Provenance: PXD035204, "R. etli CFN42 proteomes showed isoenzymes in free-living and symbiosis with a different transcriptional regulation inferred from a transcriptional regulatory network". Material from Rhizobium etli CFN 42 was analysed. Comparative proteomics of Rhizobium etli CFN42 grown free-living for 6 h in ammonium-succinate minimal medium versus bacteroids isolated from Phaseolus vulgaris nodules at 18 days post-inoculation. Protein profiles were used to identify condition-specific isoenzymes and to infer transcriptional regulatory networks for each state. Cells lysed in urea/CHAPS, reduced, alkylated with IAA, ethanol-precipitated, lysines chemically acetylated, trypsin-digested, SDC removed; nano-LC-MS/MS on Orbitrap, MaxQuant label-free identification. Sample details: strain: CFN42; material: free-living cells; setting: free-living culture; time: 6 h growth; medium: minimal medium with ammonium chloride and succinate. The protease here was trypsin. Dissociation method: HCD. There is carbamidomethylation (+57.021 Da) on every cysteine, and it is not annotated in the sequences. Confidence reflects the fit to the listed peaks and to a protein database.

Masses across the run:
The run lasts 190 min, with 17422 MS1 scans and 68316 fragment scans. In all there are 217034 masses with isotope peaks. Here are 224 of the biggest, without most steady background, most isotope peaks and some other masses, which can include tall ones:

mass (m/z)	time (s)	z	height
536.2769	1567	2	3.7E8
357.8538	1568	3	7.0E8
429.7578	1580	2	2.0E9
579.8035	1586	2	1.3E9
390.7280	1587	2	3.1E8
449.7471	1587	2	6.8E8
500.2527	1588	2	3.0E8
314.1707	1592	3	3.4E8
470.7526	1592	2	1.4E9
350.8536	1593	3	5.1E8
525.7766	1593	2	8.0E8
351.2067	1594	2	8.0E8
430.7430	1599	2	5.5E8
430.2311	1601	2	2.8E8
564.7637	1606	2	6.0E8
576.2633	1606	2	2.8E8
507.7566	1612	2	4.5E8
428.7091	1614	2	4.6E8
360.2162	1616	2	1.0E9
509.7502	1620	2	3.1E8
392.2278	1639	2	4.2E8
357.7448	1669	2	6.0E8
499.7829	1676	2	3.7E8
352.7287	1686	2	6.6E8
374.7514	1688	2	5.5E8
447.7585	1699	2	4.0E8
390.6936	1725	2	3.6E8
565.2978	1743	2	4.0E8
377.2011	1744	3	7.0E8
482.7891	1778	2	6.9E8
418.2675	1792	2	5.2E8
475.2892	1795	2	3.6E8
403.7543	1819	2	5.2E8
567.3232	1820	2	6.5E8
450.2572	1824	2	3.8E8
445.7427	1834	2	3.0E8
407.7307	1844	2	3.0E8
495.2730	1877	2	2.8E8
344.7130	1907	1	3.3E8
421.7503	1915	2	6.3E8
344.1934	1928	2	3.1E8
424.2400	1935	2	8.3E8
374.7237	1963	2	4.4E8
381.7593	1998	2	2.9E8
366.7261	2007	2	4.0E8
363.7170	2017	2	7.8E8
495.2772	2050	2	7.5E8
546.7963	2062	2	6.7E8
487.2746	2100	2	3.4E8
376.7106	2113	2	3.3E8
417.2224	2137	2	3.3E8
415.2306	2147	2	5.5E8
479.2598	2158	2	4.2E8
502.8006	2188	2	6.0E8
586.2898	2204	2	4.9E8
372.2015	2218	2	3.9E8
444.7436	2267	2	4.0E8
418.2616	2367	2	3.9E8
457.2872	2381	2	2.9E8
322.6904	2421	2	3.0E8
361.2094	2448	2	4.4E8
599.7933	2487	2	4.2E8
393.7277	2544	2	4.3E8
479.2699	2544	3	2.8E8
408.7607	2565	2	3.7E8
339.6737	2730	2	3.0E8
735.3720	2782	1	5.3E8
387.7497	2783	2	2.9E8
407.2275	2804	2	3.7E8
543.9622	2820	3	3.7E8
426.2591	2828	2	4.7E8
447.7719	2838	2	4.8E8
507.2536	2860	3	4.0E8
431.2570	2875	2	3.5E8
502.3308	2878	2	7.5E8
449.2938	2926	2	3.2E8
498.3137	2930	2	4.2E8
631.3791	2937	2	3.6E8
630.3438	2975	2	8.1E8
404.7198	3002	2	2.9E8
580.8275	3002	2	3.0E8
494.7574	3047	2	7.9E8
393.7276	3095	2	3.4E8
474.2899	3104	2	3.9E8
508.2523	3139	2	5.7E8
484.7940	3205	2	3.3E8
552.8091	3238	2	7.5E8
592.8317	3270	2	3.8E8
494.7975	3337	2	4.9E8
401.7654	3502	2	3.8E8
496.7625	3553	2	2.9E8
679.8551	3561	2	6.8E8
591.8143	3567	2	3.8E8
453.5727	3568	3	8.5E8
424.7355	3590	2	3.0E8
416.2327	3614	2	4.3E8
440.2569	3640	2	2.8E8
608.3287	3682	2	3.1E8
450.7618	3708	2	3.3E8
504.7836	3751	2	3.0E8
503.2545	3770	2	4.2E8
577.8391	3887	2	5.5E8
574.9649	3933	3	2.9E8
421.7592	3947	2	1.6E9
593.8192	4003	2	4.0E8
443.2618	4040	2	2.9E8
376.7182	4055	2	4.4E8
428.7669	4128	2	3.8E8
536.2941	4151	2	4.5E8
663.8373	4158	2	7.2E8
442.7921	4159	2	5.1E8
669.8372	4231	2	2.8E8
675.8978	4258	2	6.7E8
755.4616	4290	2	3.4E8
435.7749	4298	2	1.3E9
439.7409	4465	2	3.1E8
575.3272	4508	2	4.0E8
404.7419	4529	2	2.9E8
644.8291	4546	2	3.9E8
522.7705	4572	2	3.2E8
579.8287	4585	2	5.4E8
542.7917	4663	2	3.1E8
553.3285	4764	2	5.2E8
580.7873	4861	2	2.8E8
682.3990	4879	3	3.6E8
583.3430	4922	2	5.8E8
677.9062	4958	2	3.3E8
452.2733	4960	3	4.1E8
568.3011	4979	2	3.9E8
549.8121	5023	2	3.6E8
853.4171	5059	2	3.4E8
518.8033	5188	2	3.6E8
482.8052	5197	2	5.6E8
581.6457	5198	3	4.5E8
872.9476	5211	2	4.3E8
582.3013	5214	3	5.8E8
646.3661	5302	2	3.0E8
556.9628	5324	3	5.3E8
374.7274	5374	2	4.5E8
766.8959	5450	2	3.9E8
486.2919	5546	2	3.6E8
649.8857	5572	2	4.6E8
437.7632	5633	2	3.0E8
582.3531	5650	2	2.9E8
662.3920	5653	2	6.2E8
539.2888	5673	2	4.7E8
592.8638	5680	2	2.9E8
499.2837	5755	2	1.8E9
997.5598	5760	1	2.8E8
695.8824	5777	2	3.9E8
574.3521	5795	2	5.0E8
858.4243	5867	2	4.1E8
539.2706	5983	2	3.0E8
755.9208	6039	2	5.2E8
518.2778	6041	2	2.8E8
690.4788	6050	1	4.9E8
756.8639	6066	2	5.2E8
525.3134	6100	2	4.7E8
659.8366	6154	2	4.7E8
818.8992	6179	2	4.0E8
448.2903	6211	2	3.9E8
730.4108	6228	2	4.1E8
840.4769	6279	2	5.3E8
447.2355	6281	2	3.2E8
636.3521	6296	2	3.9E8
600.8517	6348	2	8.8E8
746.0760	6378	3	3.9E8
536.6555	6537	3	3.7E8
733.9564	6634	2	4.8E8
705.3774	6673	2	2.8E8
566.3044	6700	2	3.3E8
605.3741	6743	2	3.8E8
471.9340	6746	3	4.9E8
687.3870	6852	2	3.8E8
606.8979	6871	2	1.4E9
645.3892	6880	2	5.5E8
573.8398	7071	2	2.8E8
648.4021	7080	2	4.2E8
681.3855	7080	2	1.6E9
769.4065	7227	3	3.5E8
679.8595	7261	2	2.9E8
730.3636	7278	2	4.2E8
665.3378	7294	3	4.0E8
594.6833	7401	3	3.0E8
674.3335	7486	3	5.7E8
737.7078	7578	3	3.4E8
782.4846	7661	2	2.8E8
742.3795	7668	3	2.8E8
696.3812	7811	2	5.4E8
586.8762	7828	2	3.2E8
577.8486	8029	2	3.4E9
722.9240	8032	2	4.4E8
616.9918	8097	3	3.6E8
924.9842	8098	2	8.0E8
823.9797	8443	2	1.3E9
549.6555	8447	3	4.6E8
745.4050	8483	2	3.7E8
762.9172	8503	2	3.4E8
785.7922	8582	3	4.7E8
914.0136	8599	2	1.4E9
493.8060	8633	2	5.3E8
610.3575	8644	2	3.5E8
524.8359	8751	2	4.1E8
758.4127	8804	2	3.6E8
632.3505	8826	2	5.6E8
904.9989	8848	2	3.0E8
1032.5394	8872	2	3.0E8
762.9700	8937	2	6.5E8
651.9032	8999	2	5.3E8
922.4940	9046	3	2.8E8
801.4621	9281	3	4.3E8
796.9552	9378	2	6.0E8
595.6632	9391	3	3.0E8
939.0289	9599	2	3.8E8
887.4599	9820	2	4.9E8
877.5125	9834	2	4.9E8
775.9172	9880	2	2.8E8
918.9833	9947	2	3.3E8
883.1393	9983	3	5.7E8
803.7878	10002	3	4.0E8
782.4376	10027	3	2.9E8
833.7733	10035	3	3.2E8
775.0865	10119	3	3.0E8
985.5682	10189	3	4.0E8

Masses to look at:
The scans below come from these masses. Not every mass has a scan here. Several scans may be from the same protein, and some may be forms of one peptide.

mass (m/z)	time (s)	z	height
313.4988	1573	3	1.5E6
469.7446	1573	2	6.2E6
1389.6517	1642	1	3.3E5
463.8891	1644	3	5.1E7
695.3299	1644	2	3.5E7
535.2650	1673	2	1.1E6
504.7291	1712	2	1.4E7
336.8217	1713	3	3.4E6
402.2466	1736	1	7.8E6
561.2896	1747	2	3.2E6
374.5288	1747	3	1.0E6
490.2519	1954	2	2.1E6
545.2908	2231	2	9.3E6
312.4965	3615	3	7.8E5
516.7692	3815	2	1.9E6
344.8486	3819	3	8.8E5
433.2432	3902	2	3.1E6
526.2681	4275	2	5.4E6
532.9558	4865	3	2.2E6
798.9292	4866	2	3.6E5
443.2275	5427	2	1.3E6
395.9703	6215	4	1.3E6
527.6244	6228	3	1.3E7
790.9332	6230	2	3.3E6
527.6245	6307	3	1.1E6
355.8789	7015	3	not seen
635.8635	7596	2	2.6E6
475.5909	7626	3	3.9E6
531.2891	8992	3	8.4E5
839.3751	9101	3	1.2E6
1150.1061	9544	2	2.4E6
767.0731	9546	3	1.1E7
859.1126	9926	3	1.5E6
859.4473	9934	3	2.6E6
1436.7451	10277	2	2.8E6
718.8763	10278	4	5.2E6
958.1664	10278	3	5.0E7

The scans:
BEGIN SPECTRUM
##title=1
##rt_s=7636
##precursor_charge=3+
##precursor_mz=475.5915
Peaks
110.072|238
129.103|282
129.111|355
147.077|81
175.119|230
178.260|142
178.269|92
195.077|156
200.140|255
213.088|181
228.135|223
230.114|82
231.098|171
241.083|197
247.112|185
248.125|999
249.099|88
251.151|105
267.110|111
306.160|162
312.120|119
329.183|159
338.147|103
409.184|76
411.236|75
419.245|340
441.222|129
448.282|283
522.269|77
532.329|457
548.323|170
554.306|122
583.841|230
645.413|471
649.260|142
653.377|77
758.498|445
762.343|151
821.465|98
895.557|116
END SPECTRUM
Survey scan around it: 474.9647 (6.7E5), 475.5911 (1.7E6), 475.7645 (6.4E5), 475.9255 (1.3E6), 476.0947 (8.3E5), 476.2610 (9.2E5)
What it could be: {"EEAAEHLLLIMR": "99%"}
Fragment assignments: 110.072 H immonium; 175.119 y1; 231.098 a2; 241.083 b2-18; 249.099 int(EH-18); 251.151 int(HL); 267.110 int(EH); 306.160 y2; 312.120 b3-18; 338.147 int(AEH); 409.184 int(AAEH); 419.245 y3; 448.282 y7^2; 532.329 y4; 548.323 y9^2; 583.841 y10^2; 645.413 y5; 649.260 b6-18; 758.498 y6; 762.343 b7-18; 895.557 y7

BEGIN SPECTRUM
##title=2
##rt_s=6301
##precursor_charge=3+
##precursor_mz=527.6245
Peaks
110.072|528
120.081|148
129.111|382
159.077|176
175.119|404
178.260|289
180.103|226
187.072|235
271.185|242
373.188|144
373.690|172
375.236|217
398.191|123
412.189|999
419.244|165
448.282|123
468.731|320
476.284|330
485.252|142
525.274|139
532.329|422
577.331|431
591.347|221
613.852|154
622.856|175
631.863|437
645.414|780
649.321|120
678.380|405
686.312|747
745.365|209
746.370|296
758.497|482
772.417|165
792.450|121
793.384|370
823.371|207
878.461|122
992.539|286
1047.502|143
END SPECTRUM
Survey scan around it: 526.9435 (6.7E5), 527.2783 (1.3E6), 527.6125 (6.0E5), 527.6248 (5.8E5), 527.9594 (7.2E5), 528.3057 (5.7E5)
Against scan 1, the neutral mass is about 156.10 Da heavier. Shared peaks include scan 1's y1, y3, y4, y5, y6 and y7^2.
What it could be: {"REEAAEHLLLIMR": "99%"}
Fragment assignments: 110.072 H immonium; 175.119 y1; 412.189 b7^2; 419.244 y3; 448.282 y7^2; 468.731 b8^2; 525.274 b9^2; 532.329 y4; 645.414 y5; 686.312 b6; 758.497 y6; 823.371 b7

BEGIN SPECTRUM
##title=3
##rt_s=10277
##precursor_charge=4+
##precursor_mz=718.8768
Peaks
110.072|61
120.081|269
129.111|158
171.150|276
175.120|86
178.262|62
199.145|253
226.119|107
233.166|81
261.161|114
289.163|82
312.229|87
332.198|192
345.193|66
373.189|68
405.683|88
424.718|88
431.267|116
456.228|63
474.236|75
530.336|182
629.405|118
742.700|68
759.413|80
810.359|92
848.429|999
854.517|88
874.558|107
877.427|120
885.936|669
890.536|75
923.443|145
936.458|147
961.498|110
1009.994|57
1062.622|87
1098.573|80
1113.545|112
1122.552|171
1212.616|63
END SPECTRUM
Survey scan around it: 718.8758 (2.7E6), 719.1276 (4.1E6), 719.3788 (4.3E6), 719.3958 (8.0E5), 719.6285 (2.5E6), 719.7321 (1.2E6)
What it could be: {"VVLFAVPGAFTPTCSLNHLPGYLENR": "99%"}
Fragment assignments: 110.072 H immonium; 120.081 F immonium; 171.150 a2; 175.120 y1; 199.145 b2; 226.119 int(PGA); 233.166 int(LF-28); 261.161 int(LF); 289.163 y2; 312.229 b3; 332.198 int(LFA); 373.189 int(PGAF); 424.718 y7^2; 431.267 int(VLFA); 474.236 int(PGAFT); 530.336 b5; 629.405 b6; 848.429 y7; 854.517 b9; 877.427 y15-17^2; 885.936 y15^2; 936.458 y16^2; 1009.994 y17^2; 1098.573 y9; 1113.545 y20-18^2; 1122.552 y20^2; 1212.616 y10

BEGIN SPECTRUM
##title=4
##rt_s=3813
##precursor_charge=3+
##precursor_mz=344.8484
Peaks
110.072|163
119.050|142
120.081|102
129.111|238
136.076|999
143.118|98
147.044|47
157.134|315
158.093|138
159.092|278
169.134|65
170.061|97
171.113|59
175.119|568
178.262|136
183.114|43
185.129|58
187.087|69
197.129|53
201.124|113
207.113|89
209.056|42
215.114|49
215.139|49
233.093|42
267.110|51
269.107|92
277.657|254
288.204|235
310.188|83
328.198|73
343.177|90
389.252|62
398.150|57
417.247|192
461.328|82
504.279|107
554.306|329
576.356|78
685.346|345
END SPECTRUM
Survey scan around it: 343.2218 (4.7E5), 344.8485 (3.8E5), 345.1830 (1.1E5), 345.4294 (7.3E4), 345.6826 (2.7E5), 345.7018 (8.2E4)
What it could be: {"YAIMHELR": "99%"}
Fragment assignments: 110.072 H immonium; 136.076 Y immonium; 157.134 int(AI-28); 158.093 y1-17; 175.119 y1; 185.129 int(AI); 207.113 a2; 267.110 int(HE); 269.107 int(MH); 277.657 y4^2; 288.204 y2; 343.177 y5^2; 398.150 int(MHE); 417.247 y3; 554.306 y4; 685.346 y5

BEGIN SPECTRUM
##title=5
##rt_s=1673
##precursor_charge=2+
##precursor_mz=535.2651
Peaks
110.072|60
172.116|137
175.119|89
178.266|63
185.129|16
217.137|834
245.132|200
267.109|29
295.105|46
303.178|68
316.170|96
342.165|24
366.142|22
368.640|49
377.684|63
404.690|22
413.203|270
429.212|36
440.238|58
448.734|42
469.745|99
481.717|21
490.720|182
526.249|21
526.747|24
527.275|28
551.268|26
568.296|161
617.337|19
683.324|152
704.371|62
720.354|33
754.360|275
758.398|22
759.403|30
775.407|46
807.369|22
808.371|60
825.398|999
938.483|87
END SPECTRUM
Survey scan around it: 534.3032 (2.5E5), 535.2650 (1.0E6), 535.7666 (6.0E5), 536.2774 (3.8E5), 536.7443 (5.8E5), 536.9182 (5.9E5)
What it could be: {"MIAADQHQR": "99%"}
Fragment assignments: 110.072 H immonium; 175.119 y1; 185.129 int(IA); 217.137 a2; 245.132 b2; 303.178 y2; 316.170 b3; 342.165 y5^2; 377.684 y6^2; 404.690 y7-17^2; 413.203 y7^2; 440.238 y3; 469.745 y8^2; 526.747 prec-17^2; 551.268 y4-17; 568.296 y4; 683.324 y5; 754.360 y6; 808.371 y7-17; 825.398 y7; 938.483 y8

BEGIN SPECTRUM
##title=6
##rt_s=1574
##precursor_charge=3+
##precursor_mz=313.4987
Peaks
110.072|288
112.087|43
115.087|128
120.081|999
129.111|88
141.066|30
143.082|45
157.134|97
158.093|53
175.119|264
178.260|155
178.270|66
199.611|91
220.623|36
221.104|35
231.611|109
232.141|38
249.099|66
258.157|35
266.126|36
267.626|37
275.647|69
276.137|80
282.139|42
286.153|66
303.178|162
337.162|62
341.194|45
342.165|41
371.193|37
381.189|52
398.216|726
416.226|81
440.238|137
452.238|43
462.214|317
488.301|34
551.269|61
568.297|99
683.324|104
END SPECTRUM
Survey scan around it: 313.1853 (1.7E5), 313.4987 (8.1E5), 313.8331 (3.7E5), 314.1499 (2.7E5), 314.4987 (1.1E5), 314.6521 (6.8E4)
Compared with scan 5, this peptide measures about 131.04 Da lighter. The peaks in common include that scan's y1, y2, y3, y4, y5 and y5^2.
What it could be: {"IAADQHQR": "99%"}
Fragment assignments: 110.072 H immonium; 112.087 R-17 immonium; 157.134 a2; 158.093 y1-17; 175.119 y1; 220.623 y3^2; 276.137 y4-17^2; 286.153 y2-17; 303.178 y2; 342.165 y5^2; 371.193 b4; 440.238 y3; 551.269 y4-17; 568.297 y4; 683.324 y5

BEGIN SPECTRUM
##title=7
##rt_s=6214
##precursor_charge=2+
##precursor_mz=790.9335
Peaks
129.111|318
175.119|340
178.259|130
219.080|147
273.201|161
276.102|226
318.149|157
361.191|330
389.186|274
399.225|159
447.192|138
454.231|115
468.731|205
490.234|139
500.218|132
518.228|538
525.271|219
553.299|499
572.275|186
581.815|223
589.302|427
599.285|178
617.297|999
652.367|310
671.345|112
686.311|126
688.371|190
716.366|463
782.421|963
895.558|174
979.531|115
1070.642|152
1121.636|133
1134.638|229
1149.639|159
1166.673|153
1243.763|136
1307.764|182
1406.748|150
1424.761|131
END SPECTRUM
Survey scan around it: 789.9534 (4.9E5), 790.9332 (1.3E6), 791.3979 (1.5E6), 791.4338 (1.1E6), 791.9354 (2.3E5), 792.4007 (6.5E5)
Same neutral mass as scan 2, in a different charge state. Shared peaks include scan 2's b6, b8^2, b9^2 and y1.
What it could be: {"REEAAEHLLLIMR": "99%"}
Fragment assignments: 175.119 y1; 468.731 b8^2; 525.271 b9^2; 581.815 b10^2; 686.311 b6; 782.421 prec-17^2; 895.558 y7; 1149.639 y10-17; 1166.673 y10; 1406.748 b12; 1424.761 y12

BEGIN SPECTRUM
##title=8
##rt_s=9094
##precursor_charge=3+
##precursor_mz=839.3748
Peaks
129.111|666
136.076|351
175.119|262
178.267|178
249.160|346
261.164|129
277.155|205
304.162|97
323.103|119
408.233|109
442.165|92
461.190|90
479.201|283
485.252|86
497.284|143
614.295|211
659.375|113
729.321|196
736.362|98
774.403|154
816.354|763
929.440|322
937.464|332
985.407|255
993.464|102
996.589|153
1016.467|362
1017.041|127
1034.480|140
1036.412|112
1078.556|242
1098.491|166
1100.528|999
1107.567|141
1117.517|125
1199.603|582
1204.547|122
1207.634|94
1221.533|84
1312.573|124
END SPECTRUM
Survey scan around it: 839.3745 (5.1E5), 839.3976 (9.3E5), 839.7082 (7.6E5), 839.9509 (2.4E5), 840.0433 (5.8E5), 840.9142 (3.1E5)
What it could be: {"LYMFNHVEYDSTSLSDEYFR": "99%"}
Fragment assignments: 136.076 Y immonium; 175.119 y1; 249.160 a2; 277.155 b2; 485.252 y3; 614.295 y4; 729.321 y5; 816.354 y6; 929.440 y7; 1016.467 y8; 1034.480 b8; 1117.517 y9; 1204.547 y10; 1312.573 b10

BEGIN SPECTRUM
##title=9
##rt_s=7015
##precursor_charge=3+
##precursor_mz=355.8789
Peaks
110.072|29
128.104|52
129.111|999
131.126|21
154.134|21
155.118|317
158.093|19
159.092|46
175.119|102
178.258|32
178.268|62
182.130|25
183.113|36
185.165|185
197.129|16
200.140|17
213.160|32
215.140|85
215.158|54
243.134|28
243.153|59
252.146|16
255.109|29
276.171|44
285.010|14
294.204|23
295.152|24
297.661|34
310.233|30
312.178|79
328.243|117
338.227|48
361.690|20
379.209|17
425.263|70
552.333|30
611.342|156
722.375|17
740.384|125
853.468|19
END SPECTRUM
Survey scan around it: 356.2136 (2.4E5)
What it could be: {"LVLEWLHR": "99%"}
Fragment assignments: 110.072 H immonium; 158.093 y1-17; 159.092 W immonium; 175.119 y1; 185.165 a2; 213.160 b2; 295.152 y2-17; 297.661 y4-17^2; 312.178 y2; 361.690 y5-18^2; 425.263 y3; 611.342 y4; 722.375 y5-18; 740.384 y5; 853.468 y6

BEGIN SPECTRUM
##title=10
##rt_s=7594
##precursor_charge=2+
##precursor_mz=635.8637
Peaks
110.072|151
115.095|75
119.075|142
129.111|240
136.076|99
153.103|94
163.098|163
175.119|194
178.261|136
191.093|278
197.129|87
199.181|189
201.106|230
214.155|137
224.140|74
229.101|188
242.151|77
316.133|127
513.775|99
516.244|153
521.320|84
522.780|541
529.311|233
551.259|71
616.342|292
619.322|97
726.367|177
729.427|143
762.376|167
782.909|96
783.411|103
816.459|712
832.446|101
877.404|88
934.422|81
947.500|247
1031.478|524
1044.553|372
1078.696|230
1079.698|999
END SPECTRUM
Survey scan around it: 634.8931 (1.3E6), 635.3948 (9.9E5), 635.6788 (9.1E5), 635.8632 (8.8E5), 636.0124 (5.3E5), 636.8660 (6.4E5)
What it could be: {"LLPMSLSPASVR": "99%"}
Fragment assignments: 175.119 y1; 199.181 a2; 316.133 int(PMS); 513.775 y10-18^2; 522.780 y10^2; 529.311 y5; 616.342 y6; 729.427 y7; 816.459 y8; 947.500 y9; 1044.553 y10
Probably mixed in: QLVIAVLHPGDGSGSALDR (3+), giving 242.151 b2; 762.376 y8; 877.404 y9; 934.422 y10; 1031.478 y11

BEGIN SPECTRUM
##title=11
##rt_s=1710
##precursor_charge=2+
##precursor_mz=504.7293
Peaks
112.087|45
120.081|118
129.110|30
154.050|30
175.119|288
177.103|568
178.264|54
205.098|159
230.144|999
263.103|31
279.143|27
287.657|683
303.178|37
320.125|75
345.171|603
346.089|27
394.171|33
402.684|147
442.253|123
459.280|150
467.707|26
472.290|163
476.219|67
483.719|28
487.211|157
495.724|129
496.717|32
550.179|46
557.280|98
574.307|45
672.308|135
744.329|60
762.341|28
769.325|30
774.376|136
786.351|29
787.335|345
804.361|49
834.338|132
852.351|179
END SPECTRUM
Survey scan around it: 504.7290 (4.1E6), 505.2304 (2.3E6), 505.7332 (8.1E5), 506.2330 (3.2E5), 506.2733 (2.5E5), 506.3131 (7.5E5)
What it could be: {"GFDDDGARR": "99%"}
Fragment assignments: 112.087 R-17 immonium; 120.081 F immonium; 175.119 y1; 177.103 a2; 205.098 b2; 230.144 y4^2; 263.103 int(FD); 279.143 y5-17^2; 287.657 y5^2; 320.125 b3; 345.171 y6^2; 346.089 int(DDD); 394.171 y7-17^2; 402.684 y7^2; 442.253 y4-17; 459.280 y4; 467.707 y8-17^2; 476.219 y8^2; 495.724 prec-18^2; 550.179 b5; 557.280 y5-17; 574.307 y5; 672.308 y6-17; 786.351 y7-18; 787.335 y7-17; 804.361 y7; 834.338 b8

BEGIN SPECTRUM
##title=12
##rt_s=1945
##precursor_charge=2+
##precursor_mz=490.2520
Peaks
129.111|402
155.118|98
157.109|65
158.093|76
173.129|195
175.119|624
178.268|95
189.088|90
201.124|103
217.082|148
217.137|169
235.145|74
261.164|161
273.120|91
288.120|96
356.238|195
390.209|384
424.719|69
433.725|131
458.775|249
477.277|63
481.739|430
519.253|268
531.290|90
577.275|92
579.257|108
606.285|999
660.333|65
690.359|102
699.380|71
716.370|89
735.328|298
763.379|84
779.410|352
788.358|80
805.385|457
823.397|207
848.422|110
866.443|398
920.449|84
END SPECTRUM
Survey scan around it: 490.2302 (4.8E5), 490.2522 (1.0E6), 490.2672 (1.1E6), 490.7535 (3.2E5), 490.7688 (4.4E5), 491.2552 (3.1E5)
What it could be: {"RYEGALDR": "99%"}
Fragment assignments: 157.109 y1-18; 158.093 y1-17; 175.119 y1; 273.120 y2-17; 481.739 prec-17^2; 531.290 y5; 577.275 b5; 660.333 y6; 690.359 b6; 788.358 b7-17; 805.385 b7; 823.397 y7

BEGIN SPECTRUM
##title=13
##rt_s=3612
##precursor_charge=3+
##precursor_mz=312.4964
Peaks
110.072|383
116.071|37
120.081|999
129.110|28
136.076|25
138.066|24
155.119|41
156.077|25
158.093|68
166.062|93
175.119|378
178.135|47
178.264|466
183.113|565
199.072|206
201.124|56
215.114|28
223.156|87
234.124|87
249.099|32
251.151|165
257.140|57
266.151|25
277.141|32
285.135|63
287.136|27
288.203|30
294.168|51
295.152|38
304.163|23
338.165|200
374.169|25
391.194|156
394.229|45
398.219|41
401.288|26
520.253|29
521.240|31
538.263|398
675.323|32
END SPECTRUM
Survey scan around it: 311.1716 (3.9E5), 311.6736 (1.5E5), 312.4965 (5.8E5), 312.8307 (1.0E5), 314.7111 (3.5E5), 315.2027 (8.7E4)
What it could be: {"FLHFSER": "99%"}
Fragment assignments: 110.072 H immonium; 120.081 F immonium; 158.093 y1-17; 175.119 y1; 223.156 int(LH-28); 251.151 int(LH); 257.140 int(HF-28); 285.135 int(HF); 287.136 y2-17; 304.163 y2; 338.165 y5^2; 374.169 y3-17; 391.194 y3; 398.219 b3; 520.253 y4-18; 521.240 y4-17; 538.263 y4; 675.323 y5

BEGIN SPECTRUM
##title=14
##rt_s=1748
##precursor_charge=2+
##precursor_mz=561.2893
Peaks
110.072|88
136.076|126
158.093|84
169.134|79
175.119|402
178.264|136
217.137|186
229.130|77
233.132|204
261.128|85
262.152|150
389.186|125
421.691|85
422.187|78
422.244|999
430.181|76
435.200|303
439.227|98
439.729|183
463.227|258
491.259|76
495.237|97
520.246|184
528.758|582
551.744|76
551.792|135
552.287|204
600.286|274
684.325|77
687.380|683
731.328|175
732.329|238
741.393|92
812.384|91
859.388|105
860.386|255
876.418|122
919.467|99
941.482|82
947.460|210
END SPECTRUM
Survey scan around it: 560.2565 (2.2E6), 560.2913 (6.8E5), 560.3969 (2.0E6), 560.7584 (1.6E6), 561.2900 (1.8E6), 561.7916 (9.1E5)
What it could be: {"YDRPVSSAAR": "99%"}
Fragment assignments: 136.076 Y immonium; 158.093 y1-17; 175.119 y1; 229.130 y2-17; 422.244 y8^2; 435.200 b3; 491.259 y5; 552.287 prec-18^2; 687.380 y7; 876.418 b8; 919.467 a9; 941.482 y9-17; 947.460 b9
Probably mixed in: M[Oxidation]LQMHSNSR (2+), giving 261.128 b2; 262.152 y2; 389.186 b3; 463.227 y4; 600.286 y5; 731.328 y6; 859.388 y7

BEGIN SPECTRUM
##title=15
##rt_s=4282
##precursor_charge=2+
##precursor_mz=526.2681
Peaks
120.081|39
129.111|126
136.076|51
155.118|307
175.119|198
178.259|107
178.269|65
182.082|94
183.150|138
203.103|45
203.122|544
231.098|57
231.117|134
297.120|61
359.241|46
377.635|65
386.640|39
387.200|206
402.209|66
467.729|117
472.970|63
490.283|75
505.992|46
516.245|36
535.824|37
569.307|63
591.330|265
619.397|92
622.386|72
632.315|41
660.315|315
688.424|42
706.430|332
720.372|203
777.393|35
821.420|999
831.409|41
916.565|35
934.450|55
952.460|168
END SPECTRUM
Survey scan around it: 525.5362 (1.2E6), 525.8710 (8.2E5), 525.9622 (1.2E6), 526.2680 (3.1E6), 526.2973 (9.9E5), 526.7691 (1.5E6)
What it could be: {"VMTETMAIR": "99%"}
Fragment assignments: 175.119 y1; 203.103 int(TE-28); 203.122 a2; 231.098 int(TE); 231.117 b2; 359.241 y3; 402.209 y7-18^2; 467.729 y8-18^2; 490.283 y4; 591.330 y5; 720.372 y6; 821.420 y7; 934.450 y8-18; 952.460 y8

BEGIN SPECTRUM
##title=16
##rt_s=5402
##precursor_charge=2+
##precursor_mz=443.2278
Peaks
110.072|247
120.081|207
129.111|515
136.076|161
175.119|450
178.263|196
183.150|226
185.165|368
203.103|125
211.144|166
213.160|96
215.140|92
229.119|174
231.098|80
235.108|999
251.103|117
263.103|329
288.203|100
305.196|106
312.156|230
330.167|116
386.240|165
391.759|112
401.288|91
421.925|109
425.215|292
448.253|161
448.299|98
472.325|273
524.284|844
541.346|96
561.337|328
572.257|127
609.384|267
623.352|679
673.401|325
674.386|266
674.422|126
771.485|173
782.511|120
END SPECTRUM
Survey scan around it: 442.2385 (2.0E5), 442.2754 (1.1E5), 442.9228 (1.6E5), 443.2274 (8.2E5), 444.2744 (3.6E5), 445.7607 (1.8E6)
What it could be: {"DFVVSYR": "95%"}
Fragment assignments: 120.081 F immonium; 136.076 Y immonium; 175.119 y1; 235.108 a2; 251.103 int(SY); 263.103 b2; 425.215 y3; 524.284 y4; 623.352 y5

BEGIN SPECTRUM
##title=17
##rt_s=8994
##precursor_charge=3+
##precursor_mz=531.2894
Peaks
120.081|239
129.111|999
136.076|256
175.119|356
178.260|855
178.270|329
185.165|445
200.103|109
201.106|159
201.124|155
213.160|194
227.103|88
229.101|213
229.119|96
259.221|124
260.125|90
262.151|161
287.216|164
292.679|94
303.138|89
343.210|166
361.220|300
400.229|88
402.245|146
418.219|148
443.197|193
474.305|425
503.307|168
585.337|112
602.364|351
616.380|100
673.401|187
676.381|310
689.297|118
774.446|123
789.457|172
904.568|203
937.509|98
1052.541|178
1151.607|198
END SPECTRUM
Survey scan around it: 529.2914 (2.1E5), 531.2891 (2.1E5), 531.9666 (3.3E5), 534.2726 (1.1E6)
What it could be: {"IVPMVDYTAQLVSR": "99%"}
Fragment assignments: 136.076 Y immonium; 175.119 y1; 185.165 a2; 200.103 int(AQ); 201.106 int(PM-28); 213.160 b2; 229.101 int(PM); 262.151 y2; 292.679 y5-18^2; 343.210 y3-18; 361.220 y3; 443.197 int(PMVD); 474.305 y4; 585.337 y5-17; 602.364 y5; 673.401 y6; 774.446 y7; 937.509 y8; 1052.541 y9; 1151.607 y10

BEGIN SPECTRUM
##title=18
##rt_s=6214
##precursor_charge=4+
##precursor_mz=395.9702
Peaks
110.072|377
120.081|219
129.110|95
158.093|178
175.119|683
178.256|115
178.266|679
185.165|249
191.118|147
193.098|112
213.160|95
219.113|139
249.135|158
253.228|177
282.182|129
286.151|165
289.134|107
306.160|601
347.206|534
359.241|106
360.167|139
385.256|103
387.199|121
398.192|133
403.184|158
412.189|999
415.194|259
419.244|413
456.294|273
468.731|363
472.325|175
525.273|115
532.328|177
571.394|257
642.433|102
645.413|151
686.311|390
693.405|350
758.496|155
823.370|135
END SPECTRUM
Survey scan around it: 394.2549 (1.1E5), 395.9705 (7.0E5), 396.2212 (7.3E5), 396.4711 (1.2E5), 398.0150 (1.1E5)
The same neutral mass as scan 2, in a different charge state. The peaks in common include scan 2's b7^2, b8^2, b9^2, y1, y3, y4, y5 and y6.
What it could be: {"REEAAEHLLLIMR": "99%"}
Fragment assignments: 110.072 H immonium; 158.093 y1-17; 175.119 y1; 286.151 b2; 289.134 y2-17; 306.160 y2; 387.199 a3; 403.184 b7-18^2; 412.189 b7^2; 415.194 b3; 419.244 y3; 468.731 b8^2; 525.273 b9^2; 532.328 y4; 645.413 y5; 686.311 b6; 758.496 y6; 823.370 b7

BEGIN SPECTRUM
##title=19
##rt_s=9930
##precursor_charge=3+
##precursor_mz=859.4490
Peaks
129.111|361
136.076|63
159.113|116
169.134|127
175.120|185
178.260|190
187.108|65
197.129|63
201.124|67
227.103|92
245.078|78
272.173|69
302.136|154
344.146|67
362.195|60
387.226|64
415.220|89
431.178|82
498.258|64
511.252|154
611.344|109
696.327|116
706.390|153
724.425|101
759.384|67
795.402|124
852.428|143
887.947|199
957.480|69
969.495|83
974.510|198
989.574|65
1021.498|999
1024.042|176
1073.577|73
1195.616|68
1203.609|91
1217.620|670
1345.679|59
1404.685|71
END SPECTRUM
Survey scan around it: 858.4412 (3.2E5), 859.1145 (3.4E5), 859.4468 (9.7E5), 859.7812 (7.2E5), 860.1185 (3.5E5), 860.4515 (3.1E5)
What it could be: {"VSDILTISSSQVQPVPEVTASFDR selected as M+1": "90%"}
Fragment assignments: 159.113 a2; 169.134 int(PV-28); 175.120 y1; 187.108 b2; 197.129 int(PV); 201.124 int(IS); 227.103 int(PE); 302.136 b3; 387.226 a4; 415.220 b4; 498.258 int(PEVTA); 511.252 y9^2; 611.344 b6-18; 696.327 y6; 724.425 b7-18; 795.402 y7; 1021.498 y9; 1217.620 y11; 1345.679 y12

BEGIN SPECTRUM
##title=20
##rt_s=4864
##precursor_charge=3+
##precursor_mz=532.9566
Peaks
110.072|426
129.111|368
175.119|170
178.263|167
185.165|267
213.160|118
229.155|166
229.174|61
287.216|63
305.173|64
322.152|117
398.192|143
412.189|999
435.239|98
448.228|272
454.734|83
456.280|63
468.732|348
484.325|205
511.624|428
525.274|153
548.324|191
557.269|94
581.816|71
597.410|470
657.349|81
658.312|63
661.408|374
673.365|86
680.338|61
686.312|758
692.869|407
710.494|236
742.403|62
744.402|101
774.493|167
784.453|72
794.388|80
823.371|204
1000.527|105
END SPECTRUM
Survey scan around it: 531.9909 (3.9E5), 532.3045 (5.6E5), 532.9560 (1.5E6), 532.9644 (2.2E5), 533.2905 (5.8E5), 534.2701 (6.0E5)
Compared with scan 7, this peptide measures about 16.00 Da heavier. The peaks in common include that scan's b6, b8^2, b9^2, b10^2 and y1.
What it could be: {"REEAAEHLLLIM[Oxidation]R": "99%"}
Fragment assignments: 110.072 H immonium; 175.119 y1; 322.152 y2; 412.189 b7^2; 435.239 y3; 456.280 y7^2; 468.732 b8^2; 484.325 y4-64; 511.624 prec-64^3; 525.274 b9^2; 548.324 y4; 557.269 b5; 581.816 b10^2; 597.410 y5-64; 661.408 y5; 686.312 b6; 710.494 y6-64; 774.493 y6; 823.371 b7

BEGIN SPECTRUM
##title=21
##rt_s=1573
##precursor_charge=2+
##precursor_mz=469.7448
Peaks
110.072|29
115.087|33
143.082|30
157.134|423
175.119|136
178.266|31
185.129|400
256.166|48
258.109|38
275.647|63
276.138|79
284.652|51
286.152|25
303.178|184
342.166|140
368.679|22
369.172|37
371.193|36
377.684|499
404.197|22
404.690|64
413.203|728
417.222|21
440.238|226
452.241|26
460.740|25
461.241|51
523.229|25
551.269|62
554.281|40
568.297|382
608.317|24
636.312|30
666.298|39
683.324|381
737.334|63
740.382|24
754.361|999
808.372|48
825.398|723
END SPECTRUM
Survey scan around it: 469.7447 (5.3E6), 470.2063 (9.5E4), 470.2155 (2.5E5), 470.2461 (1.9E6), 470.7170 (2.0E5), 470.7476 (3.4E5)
The same neutral mass as scan 6, in a different charge state and at about the same time. Recurring here: scan 6's b4, y1, y2, y3, y4, y5 and y5^2.
What it could be: {"IAADQHQR": "99%"}
Fragment assignments: 110.072 H immonium; 115.087 int(AA-28); 143.082 int(AA); 157.134 a2; 175.119 y1; 185.129 b2; 256.166 b3; 258.109 int(AAD); 276.138 y4-17^2; 284.652 y4^2; 286.152 y2-17; 303.178 y2; 342.166 y5^2; 368.679 y6-18^2; 369.172 y6-17^2; 371.193 b4; 377.684 y6^2; 404.197 y7-18^2; 404.690 y7-17^2; 413.203 y7^2; 440.238 y3; 460.740 prec-18^2; 551.269 y4-17; 568.297 y4; 608.317 a6; 636.312 b6; 666.298 y5-17; 683.324 y5; 737.334 y6-17; 754.361 y6; 808.372 y7-17; 825.398 y7

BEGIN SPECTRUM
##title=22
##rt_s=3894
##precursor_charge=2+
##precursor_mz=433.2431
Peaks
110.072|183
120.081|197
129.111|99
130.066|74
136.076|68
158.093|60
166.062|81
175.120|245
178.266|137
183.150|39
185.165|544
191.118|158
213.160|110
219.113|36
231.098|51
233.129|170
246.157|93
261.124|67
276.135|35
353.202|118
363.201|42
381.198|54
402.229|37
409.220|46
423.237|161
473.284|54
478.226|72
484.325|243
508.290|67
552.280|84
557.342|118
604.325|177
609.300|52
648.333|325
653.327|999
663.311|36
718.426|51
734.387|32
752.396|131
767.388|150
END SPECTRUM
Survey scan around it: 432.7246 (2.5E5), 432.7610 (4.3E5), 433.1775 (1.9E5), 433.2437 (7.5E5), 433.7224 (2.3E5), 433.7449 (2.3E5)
What it could be: {"LVTEFTR": "99%"}
Fragment assignments: 120.081 F immonium; 158.093 y1-17; 175.120 y1; 185.165 a2; 213.160 b2; 231.098 int(TE); 423.237 y3; 552.280 y4; 653.327 y5; 734.387 y6-18; 752.396 y6

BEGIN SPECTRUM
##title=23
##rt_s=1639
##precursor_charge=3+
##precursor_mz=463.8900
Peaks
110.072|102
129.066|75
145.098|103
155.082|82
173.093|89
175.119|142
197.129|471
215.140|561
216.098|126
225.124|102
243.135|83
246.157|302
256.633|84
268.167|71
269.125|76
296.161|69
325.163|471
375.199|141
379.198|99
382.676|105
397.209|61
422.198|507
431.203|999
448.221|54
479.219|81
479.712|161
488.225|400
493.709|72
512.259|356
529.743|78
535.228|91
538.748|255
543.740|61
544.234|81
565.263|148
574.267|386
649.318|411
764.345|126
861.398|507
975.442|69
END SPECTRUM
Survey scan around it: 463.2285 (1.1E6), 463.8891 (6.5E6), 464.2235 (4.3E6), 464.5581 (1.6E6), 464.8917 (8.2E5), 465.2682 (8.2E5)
What it could be: {"ELATNPDHHEAR": "99%"}
Fragment assignments: 110.072 H immonium; 145.098 int(AT-28); 155.082 int(AT-18); 173.093 int(AT); 175.119 y1; 215.140 a2; 216.098 int(TN); 225.124 b2-18; 243.135 b2; 246.157 y2; 256.633 y4^2; 296.161 b3-18; 325.163 y5^2; 375.199 y3; 382.676 y6^2; 397.209 b4-18; 422.198 y7-18^2; 431.203 y7^2; 479.219 y8-18^2; 479.712 y8-17^2; 488.225 y8^2; 512.259 y4; 529.743 y9-18^2; 538.748 y9^2; 565.263 y10-18^2; 574.267 y10^2; 649.318 y5; 764.345 y6; 861.398 y7; 975.442 y8

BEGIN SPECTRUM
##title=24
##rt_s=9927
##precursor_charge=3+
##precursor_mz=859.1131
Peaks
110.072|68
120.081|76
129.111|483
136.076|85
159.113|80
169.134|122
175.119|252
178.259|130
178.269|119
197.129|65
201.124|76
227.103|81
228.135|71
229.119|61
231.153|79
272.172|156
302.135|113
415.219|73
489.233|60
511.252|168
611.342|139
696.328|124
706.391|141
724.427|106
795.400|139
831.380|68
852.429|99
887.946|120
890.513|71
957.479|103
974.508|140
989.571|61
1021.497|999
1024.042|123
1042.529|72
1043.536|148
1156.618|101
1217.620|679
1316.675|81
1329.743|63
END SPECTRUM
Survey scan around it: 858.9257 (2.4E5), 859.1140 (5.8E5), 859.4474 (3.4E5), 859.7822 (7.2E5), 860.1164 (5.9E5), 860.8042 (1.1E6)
What it could be: {"VSDILTISSSQVQPVPEVTASFDR": "90%"}
Fragment assignments: 120.081 F immonium; 159.113 a2; 169.134 int(PV-28); 175.119 y1; 197.129 int(PV); 201.124 int(IS); 227.103 int(PE); 228.135 int(QV); 229.119 int(DI); 302.135 b3; 415.219 b4; 511.252 y9^2; 611.342 b6-18; 696.328 y6; 724.427 b7-18; 795.400 y7; 1021.497 y9; 1217.620 y11

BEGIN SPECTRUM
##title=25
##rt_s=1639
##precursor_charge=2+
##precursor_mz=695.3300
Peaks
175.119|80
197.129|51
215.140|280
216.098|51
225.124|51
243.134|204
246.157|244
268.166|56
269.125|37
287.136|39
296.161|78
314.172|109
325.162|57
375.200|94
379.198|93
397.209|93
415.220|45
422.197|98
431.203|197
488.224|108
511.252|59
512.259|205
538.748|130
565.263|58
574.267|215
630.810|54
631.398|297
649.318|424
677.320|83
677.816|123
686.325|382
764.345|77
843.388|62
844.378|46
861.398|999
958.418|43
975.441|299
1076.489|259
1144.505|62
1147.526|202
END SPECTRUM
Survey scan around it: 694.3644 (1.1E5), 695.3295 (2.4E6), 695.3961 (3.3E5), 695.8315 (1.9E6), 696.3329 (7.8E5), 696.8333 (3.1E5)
The same neutral mass as scan 23, at another charge and at about the same time. Shared peaks include that scan's y5, y6, y7, y7^2, y8, y8^2, y9^2 and y10^2.
What it could be: {"ELATNPDHHEAR": "99%"}
Fragment assignments: 175.119 y1; 215.140 a2; 216.098 int(TN); 225.124 b2-18; 243.134 b2; 246.157 y2; 269.125 int(ATN-18); 287.136 int(ATN); 296.161 b3-18; 314.172 b3; 375.200 y3; 397.209 b4-18; 415.220 b4; 422.197 y7-18^2; 431.203 y7^2; 488.224 y8^2; 511.252 b5-18; 512.259 y4; 538.748 y9^2; 565.263 y10-18^2; 574.267 y10^2; 630.810 y11^2; 649.318 y5; 686.325 prec-18^2; 764.345 y6; 843.388 y7-18; 844.378 y7-17; 861.398 y7; 958.418 y8-17; 975.441 y8; 1076.489 y9; 1144.505 b10; 1147.526 y10

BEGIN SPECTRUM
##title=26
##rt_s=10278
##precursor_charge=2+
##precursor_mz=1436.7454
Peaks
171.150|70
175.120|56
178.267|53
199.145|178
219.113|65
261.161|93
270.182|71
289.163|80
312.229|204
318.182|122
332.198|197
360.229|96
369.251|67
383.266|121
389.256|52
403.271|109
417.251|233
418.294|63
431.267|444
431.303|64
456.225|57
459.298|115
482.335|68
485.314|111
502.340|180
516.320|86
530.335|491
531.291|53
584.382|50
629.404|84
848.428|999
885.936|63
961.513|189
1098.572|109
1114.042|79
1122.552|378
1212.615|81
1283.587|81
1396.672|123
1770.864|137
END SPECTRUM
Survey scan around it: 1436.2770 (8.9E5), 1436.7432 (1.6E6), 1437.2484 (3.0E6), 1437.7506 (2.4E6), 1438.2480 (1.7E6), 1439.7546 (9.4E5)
The same neutral mass as scan 3, in a different charge state and at about the same time. Shared peaks include that scan's b6, y1, y2, y7, y9, y10, y15^2 and y20^2.
What it could be: {"VVLFAVPGAFTPTCSLNHLPGYLENR": "99%"}
Fragment assignments: 171.150 a2; 175.120 y1; 199.145 b2; 219.113 int(FA); 261.161 int(LF); 289.163 y2; 312.229 b3; 318.182 int(FAV); 332.198 int(LFA); 360.229 int(VLF); 431.267 int(VLFA); 431.303 a4; 459.298 b4; 502.340 a5; 530.335 b5; 531.291 y4; 629.404 b6; 848.428 y7; 885.936 y15^2; 961.513 y8; 1098.572 y9; 1114.042 y20-17^2; 1122.552 y20^2; 1212.615 y10; 1770.864 y15

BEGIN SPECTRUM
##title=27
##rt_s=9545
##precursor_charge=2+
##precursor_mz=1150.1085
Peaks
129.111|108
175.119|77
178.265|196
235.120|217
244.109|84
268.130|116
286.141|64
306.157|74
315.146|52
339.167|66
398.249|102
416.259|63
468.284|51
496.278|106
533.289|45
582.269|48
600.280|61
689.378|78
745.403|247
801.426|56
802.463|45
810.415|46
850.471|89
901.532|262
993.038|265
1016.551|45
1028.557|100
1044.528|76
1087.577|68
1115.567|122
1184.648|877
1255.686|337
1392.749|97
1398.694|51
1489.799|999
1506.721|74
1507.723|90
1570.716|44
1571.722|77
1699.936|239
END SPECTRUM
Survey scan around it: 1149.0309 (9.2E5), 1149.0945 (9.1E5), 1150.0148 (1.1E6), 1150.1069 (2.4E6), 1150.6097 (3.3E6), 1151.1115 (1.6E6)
What it could be: {"GWAPSTPIPHAPADVIGVMNLR": "99%"}
Fragment assignments: 175.119 y1; 235.120 int(PH); 244.109 b2; 268.130 int(PST-18); 286.141 int(PST); 306.157 int(PHA); 315.146 b3; 496.278 int(PSTPI); 533.289 y4; 582.269 b6-18; 600.280 b6; 689.378 y6; 745.403 y14^2; 802.463 y7; 810.415 b8; 850.471 y16^2; 901.532 y8; 993.038 y19^2; 1016.551 y9; 1028.557 y20^2; 1044.528 b10; 1087.577 a11; 1115.567 b11; 1184.648 y11; 1255.686 y12; 1392.749 y13; 1398.694 b14; 1489.799 y14; 1699.936 y16

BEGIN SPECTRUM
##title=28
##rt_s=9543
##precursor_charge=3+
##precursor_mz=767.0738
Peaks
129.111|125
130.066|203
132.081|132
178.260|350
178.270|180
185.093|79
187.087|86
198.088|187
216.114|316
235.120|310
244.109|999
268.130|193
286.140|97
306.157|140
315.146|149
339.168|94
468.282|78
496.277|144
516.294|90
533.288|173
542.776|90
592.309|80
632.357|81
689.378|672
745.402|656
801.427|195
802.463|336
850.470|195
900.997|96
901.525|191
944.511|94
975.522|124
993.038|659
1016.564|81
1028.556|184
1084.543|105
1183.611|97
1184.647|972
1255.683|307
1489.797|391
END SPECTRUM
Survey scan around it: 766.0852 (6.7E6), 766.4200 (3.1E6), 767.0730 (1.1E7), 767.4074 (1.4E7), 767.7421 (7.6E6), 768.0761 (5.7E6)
The same neutral mass as scan 27, at another charge and at about the same time. Recurring here: scan 27's y9, y11, y12, y14, y14^2, y16^2, y19^2 and y20^2.
What it could be: {"GWAPSTPIPHAPADVIGVMNLR": "99%"}
Fragment assignments: 185.093 int(PS); 216.114 a2; 235.120 int(PH); 244.109 b2; 268.130 int(PST-18); 286.140 int(PST); 306.157 int(PHA); 315.146 b3; 496.277 int(PSTPI); 516.294 int(PIPHA); 533.288 y4; 632.357 y5; 689.378 y6; 745.402 y14^2; 802.463 y7; 850.470 y16^2; 900.997 y17^2; 901.525 y8; 944.511 y18^2; 993.038 y19^2; 1016.564 y9; 1028.556 y20^2; 1184.647 y11; 1255.683 y12; 1489.797 y14

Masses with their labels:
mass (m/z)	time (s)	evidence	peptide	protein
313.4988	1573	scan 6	IAADQHQR	trxA2
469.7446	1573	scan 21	IAADQHQR	trxA2
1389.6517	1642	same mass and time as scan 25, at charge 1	ELATNPDHHEAR	trxA2
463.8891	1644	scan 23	ELATNPDHHEAR	trxA2
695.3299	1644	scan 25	ELATNPDHHEAR	trxA2
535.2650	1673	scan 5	MIAADQHQR	trxA2
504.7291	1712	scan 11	GFDDDGARR	trxA2
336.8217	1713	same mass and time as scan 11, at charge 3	GFDDDGARR	trxA2
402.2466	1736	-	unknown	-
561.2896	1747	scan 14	YDRPVSSAAR	Hypothetical conserved protein (Q2KBG8)
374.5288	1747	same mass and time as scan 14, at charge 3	YDRPVSSAAR	Hypothetical conserved protein (Q2KBG8)
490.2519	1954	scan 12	RYEGALDR	Hypothetical conserved protein (Q2KBG8)
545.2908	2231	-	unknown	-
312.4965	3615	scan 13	FLHFSER	Hypothetical conserved protein (Q2JZW9)
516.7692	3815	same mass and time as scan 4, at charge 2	YAIMHELR	mobB
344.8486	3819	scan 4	YAIMHELR	mobB
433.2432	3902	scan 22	LVTEFTR	mobB
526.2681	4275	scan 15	VMTETMAIR	metAA
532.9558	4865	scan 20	REEAAEHLLLIM[Oxidation]R	trxA2
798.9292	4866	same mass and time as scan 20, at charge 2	REEAAEHLLLIM[Oxidation]R	trxA2
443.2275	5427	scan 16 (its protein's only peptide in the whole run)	DFVVSYR	Uncharacterized protein (Q2KE59) (rests on one peptide)
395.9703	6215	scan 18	REEAAEHLLLIMR	trxA2
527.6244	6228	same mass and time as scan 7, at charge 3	REEAAEHLLLIMR	trxA2
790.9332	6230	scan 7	REEAAEHLLLIMR	trxA2
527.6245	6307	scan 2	REEAAEHLLLIMR	trxA2
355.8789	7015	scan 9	LVLEWLHR	Hypothetical conserved protein (Q2JZW9)
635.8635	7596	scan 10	LLPMSLSPASVR	hrcA
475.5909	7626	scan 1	EEAAEHLLLIMR	trxA2
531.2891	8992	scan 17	IVPMVDYTAQLVSR	hrcA
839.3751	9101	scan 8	LYMFNHVEYDSTSLSDEYFR	metAA
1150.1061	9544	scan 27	GWAPSTPIPHAPADVIGVMNLR	cheW5
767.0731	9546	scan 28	GWAPSTPIPHAPADVIGVMNLR	cheW5
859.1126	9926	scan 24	VSDILTISSSQVQPVPEVTASFDR	cheW5
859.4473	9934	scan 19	VSDILTISSSQVQPVPEVTASFDR selected as M+1	cheW5
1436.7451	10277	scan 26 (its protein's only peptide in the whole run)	VVLFAVPGAFTPTCSLNHLPGYLENR	Glutathione-dependent peroxiredoxin (Q2KBK7) (rests on one peptide)
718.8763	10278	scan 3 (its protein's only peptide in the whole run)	VVLFAVPGAFTPTCSLNHLPGYLENR	Glutathione-dependent peroxiredoxin (Q2KBK7) (rests on one peptide)
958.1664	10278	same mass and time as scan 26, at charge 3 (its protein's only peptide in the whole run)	VVLFAVPGAFTPTCSLNHLPGYLENR	Glutathione-dependent peroxiredoxin (Q2KBK7) (rests on one peptide)

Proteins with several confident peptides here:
- Scans 1, 2, 5, 6, 7, 11, 18, 20, 21, 23 and 25: 6 peptides of Thioredoxin (trxA2, Q2K362). These scans cover residues 196-204, 247-258, 271-283 and 287-295 of its 324 residues.
- Scans 4 and 22: 2 peptides of Molybdopterin-guanine dinucleotide biosynthesis protein (mobB, Q2K7J9). These scans cover residues 24-30 and 73-80 of its 172 residues.
- Scans 8 and 15: 2 peptides of Homoserine O-acetyltransferase (metAA, B3PRW0). These scans cover residues 22-30 and 230-249 of its 307 residues.
- Scans 9 and 13: 2 peptides of Hypothetical conserved protein (RHE_PE00436, Q2JZW9). These scans cover residues 162-168 and 205-212 of its 247 residues.
- Scans 10 and 17: 2 peptides of Heat-inducible transcription repressor HrcA (hrcA, B3PZA3). These scans cover residues 45-56 and 343-356 of its 362 residues.
- Scans 12 and 14: 2 peptides of Hypothetical conserved protein (RHE_CH01007, Q2KBG8). These scans cover residues 5-14 and 155-162 of its 301 residues.
- Scans 19, 24, 27 and 28: 2 peptides of Chemotaxis signal transduction protein (cheW5, Q2K3I6). These scans cover residues 38-59 and 102-125 of its 158 residues.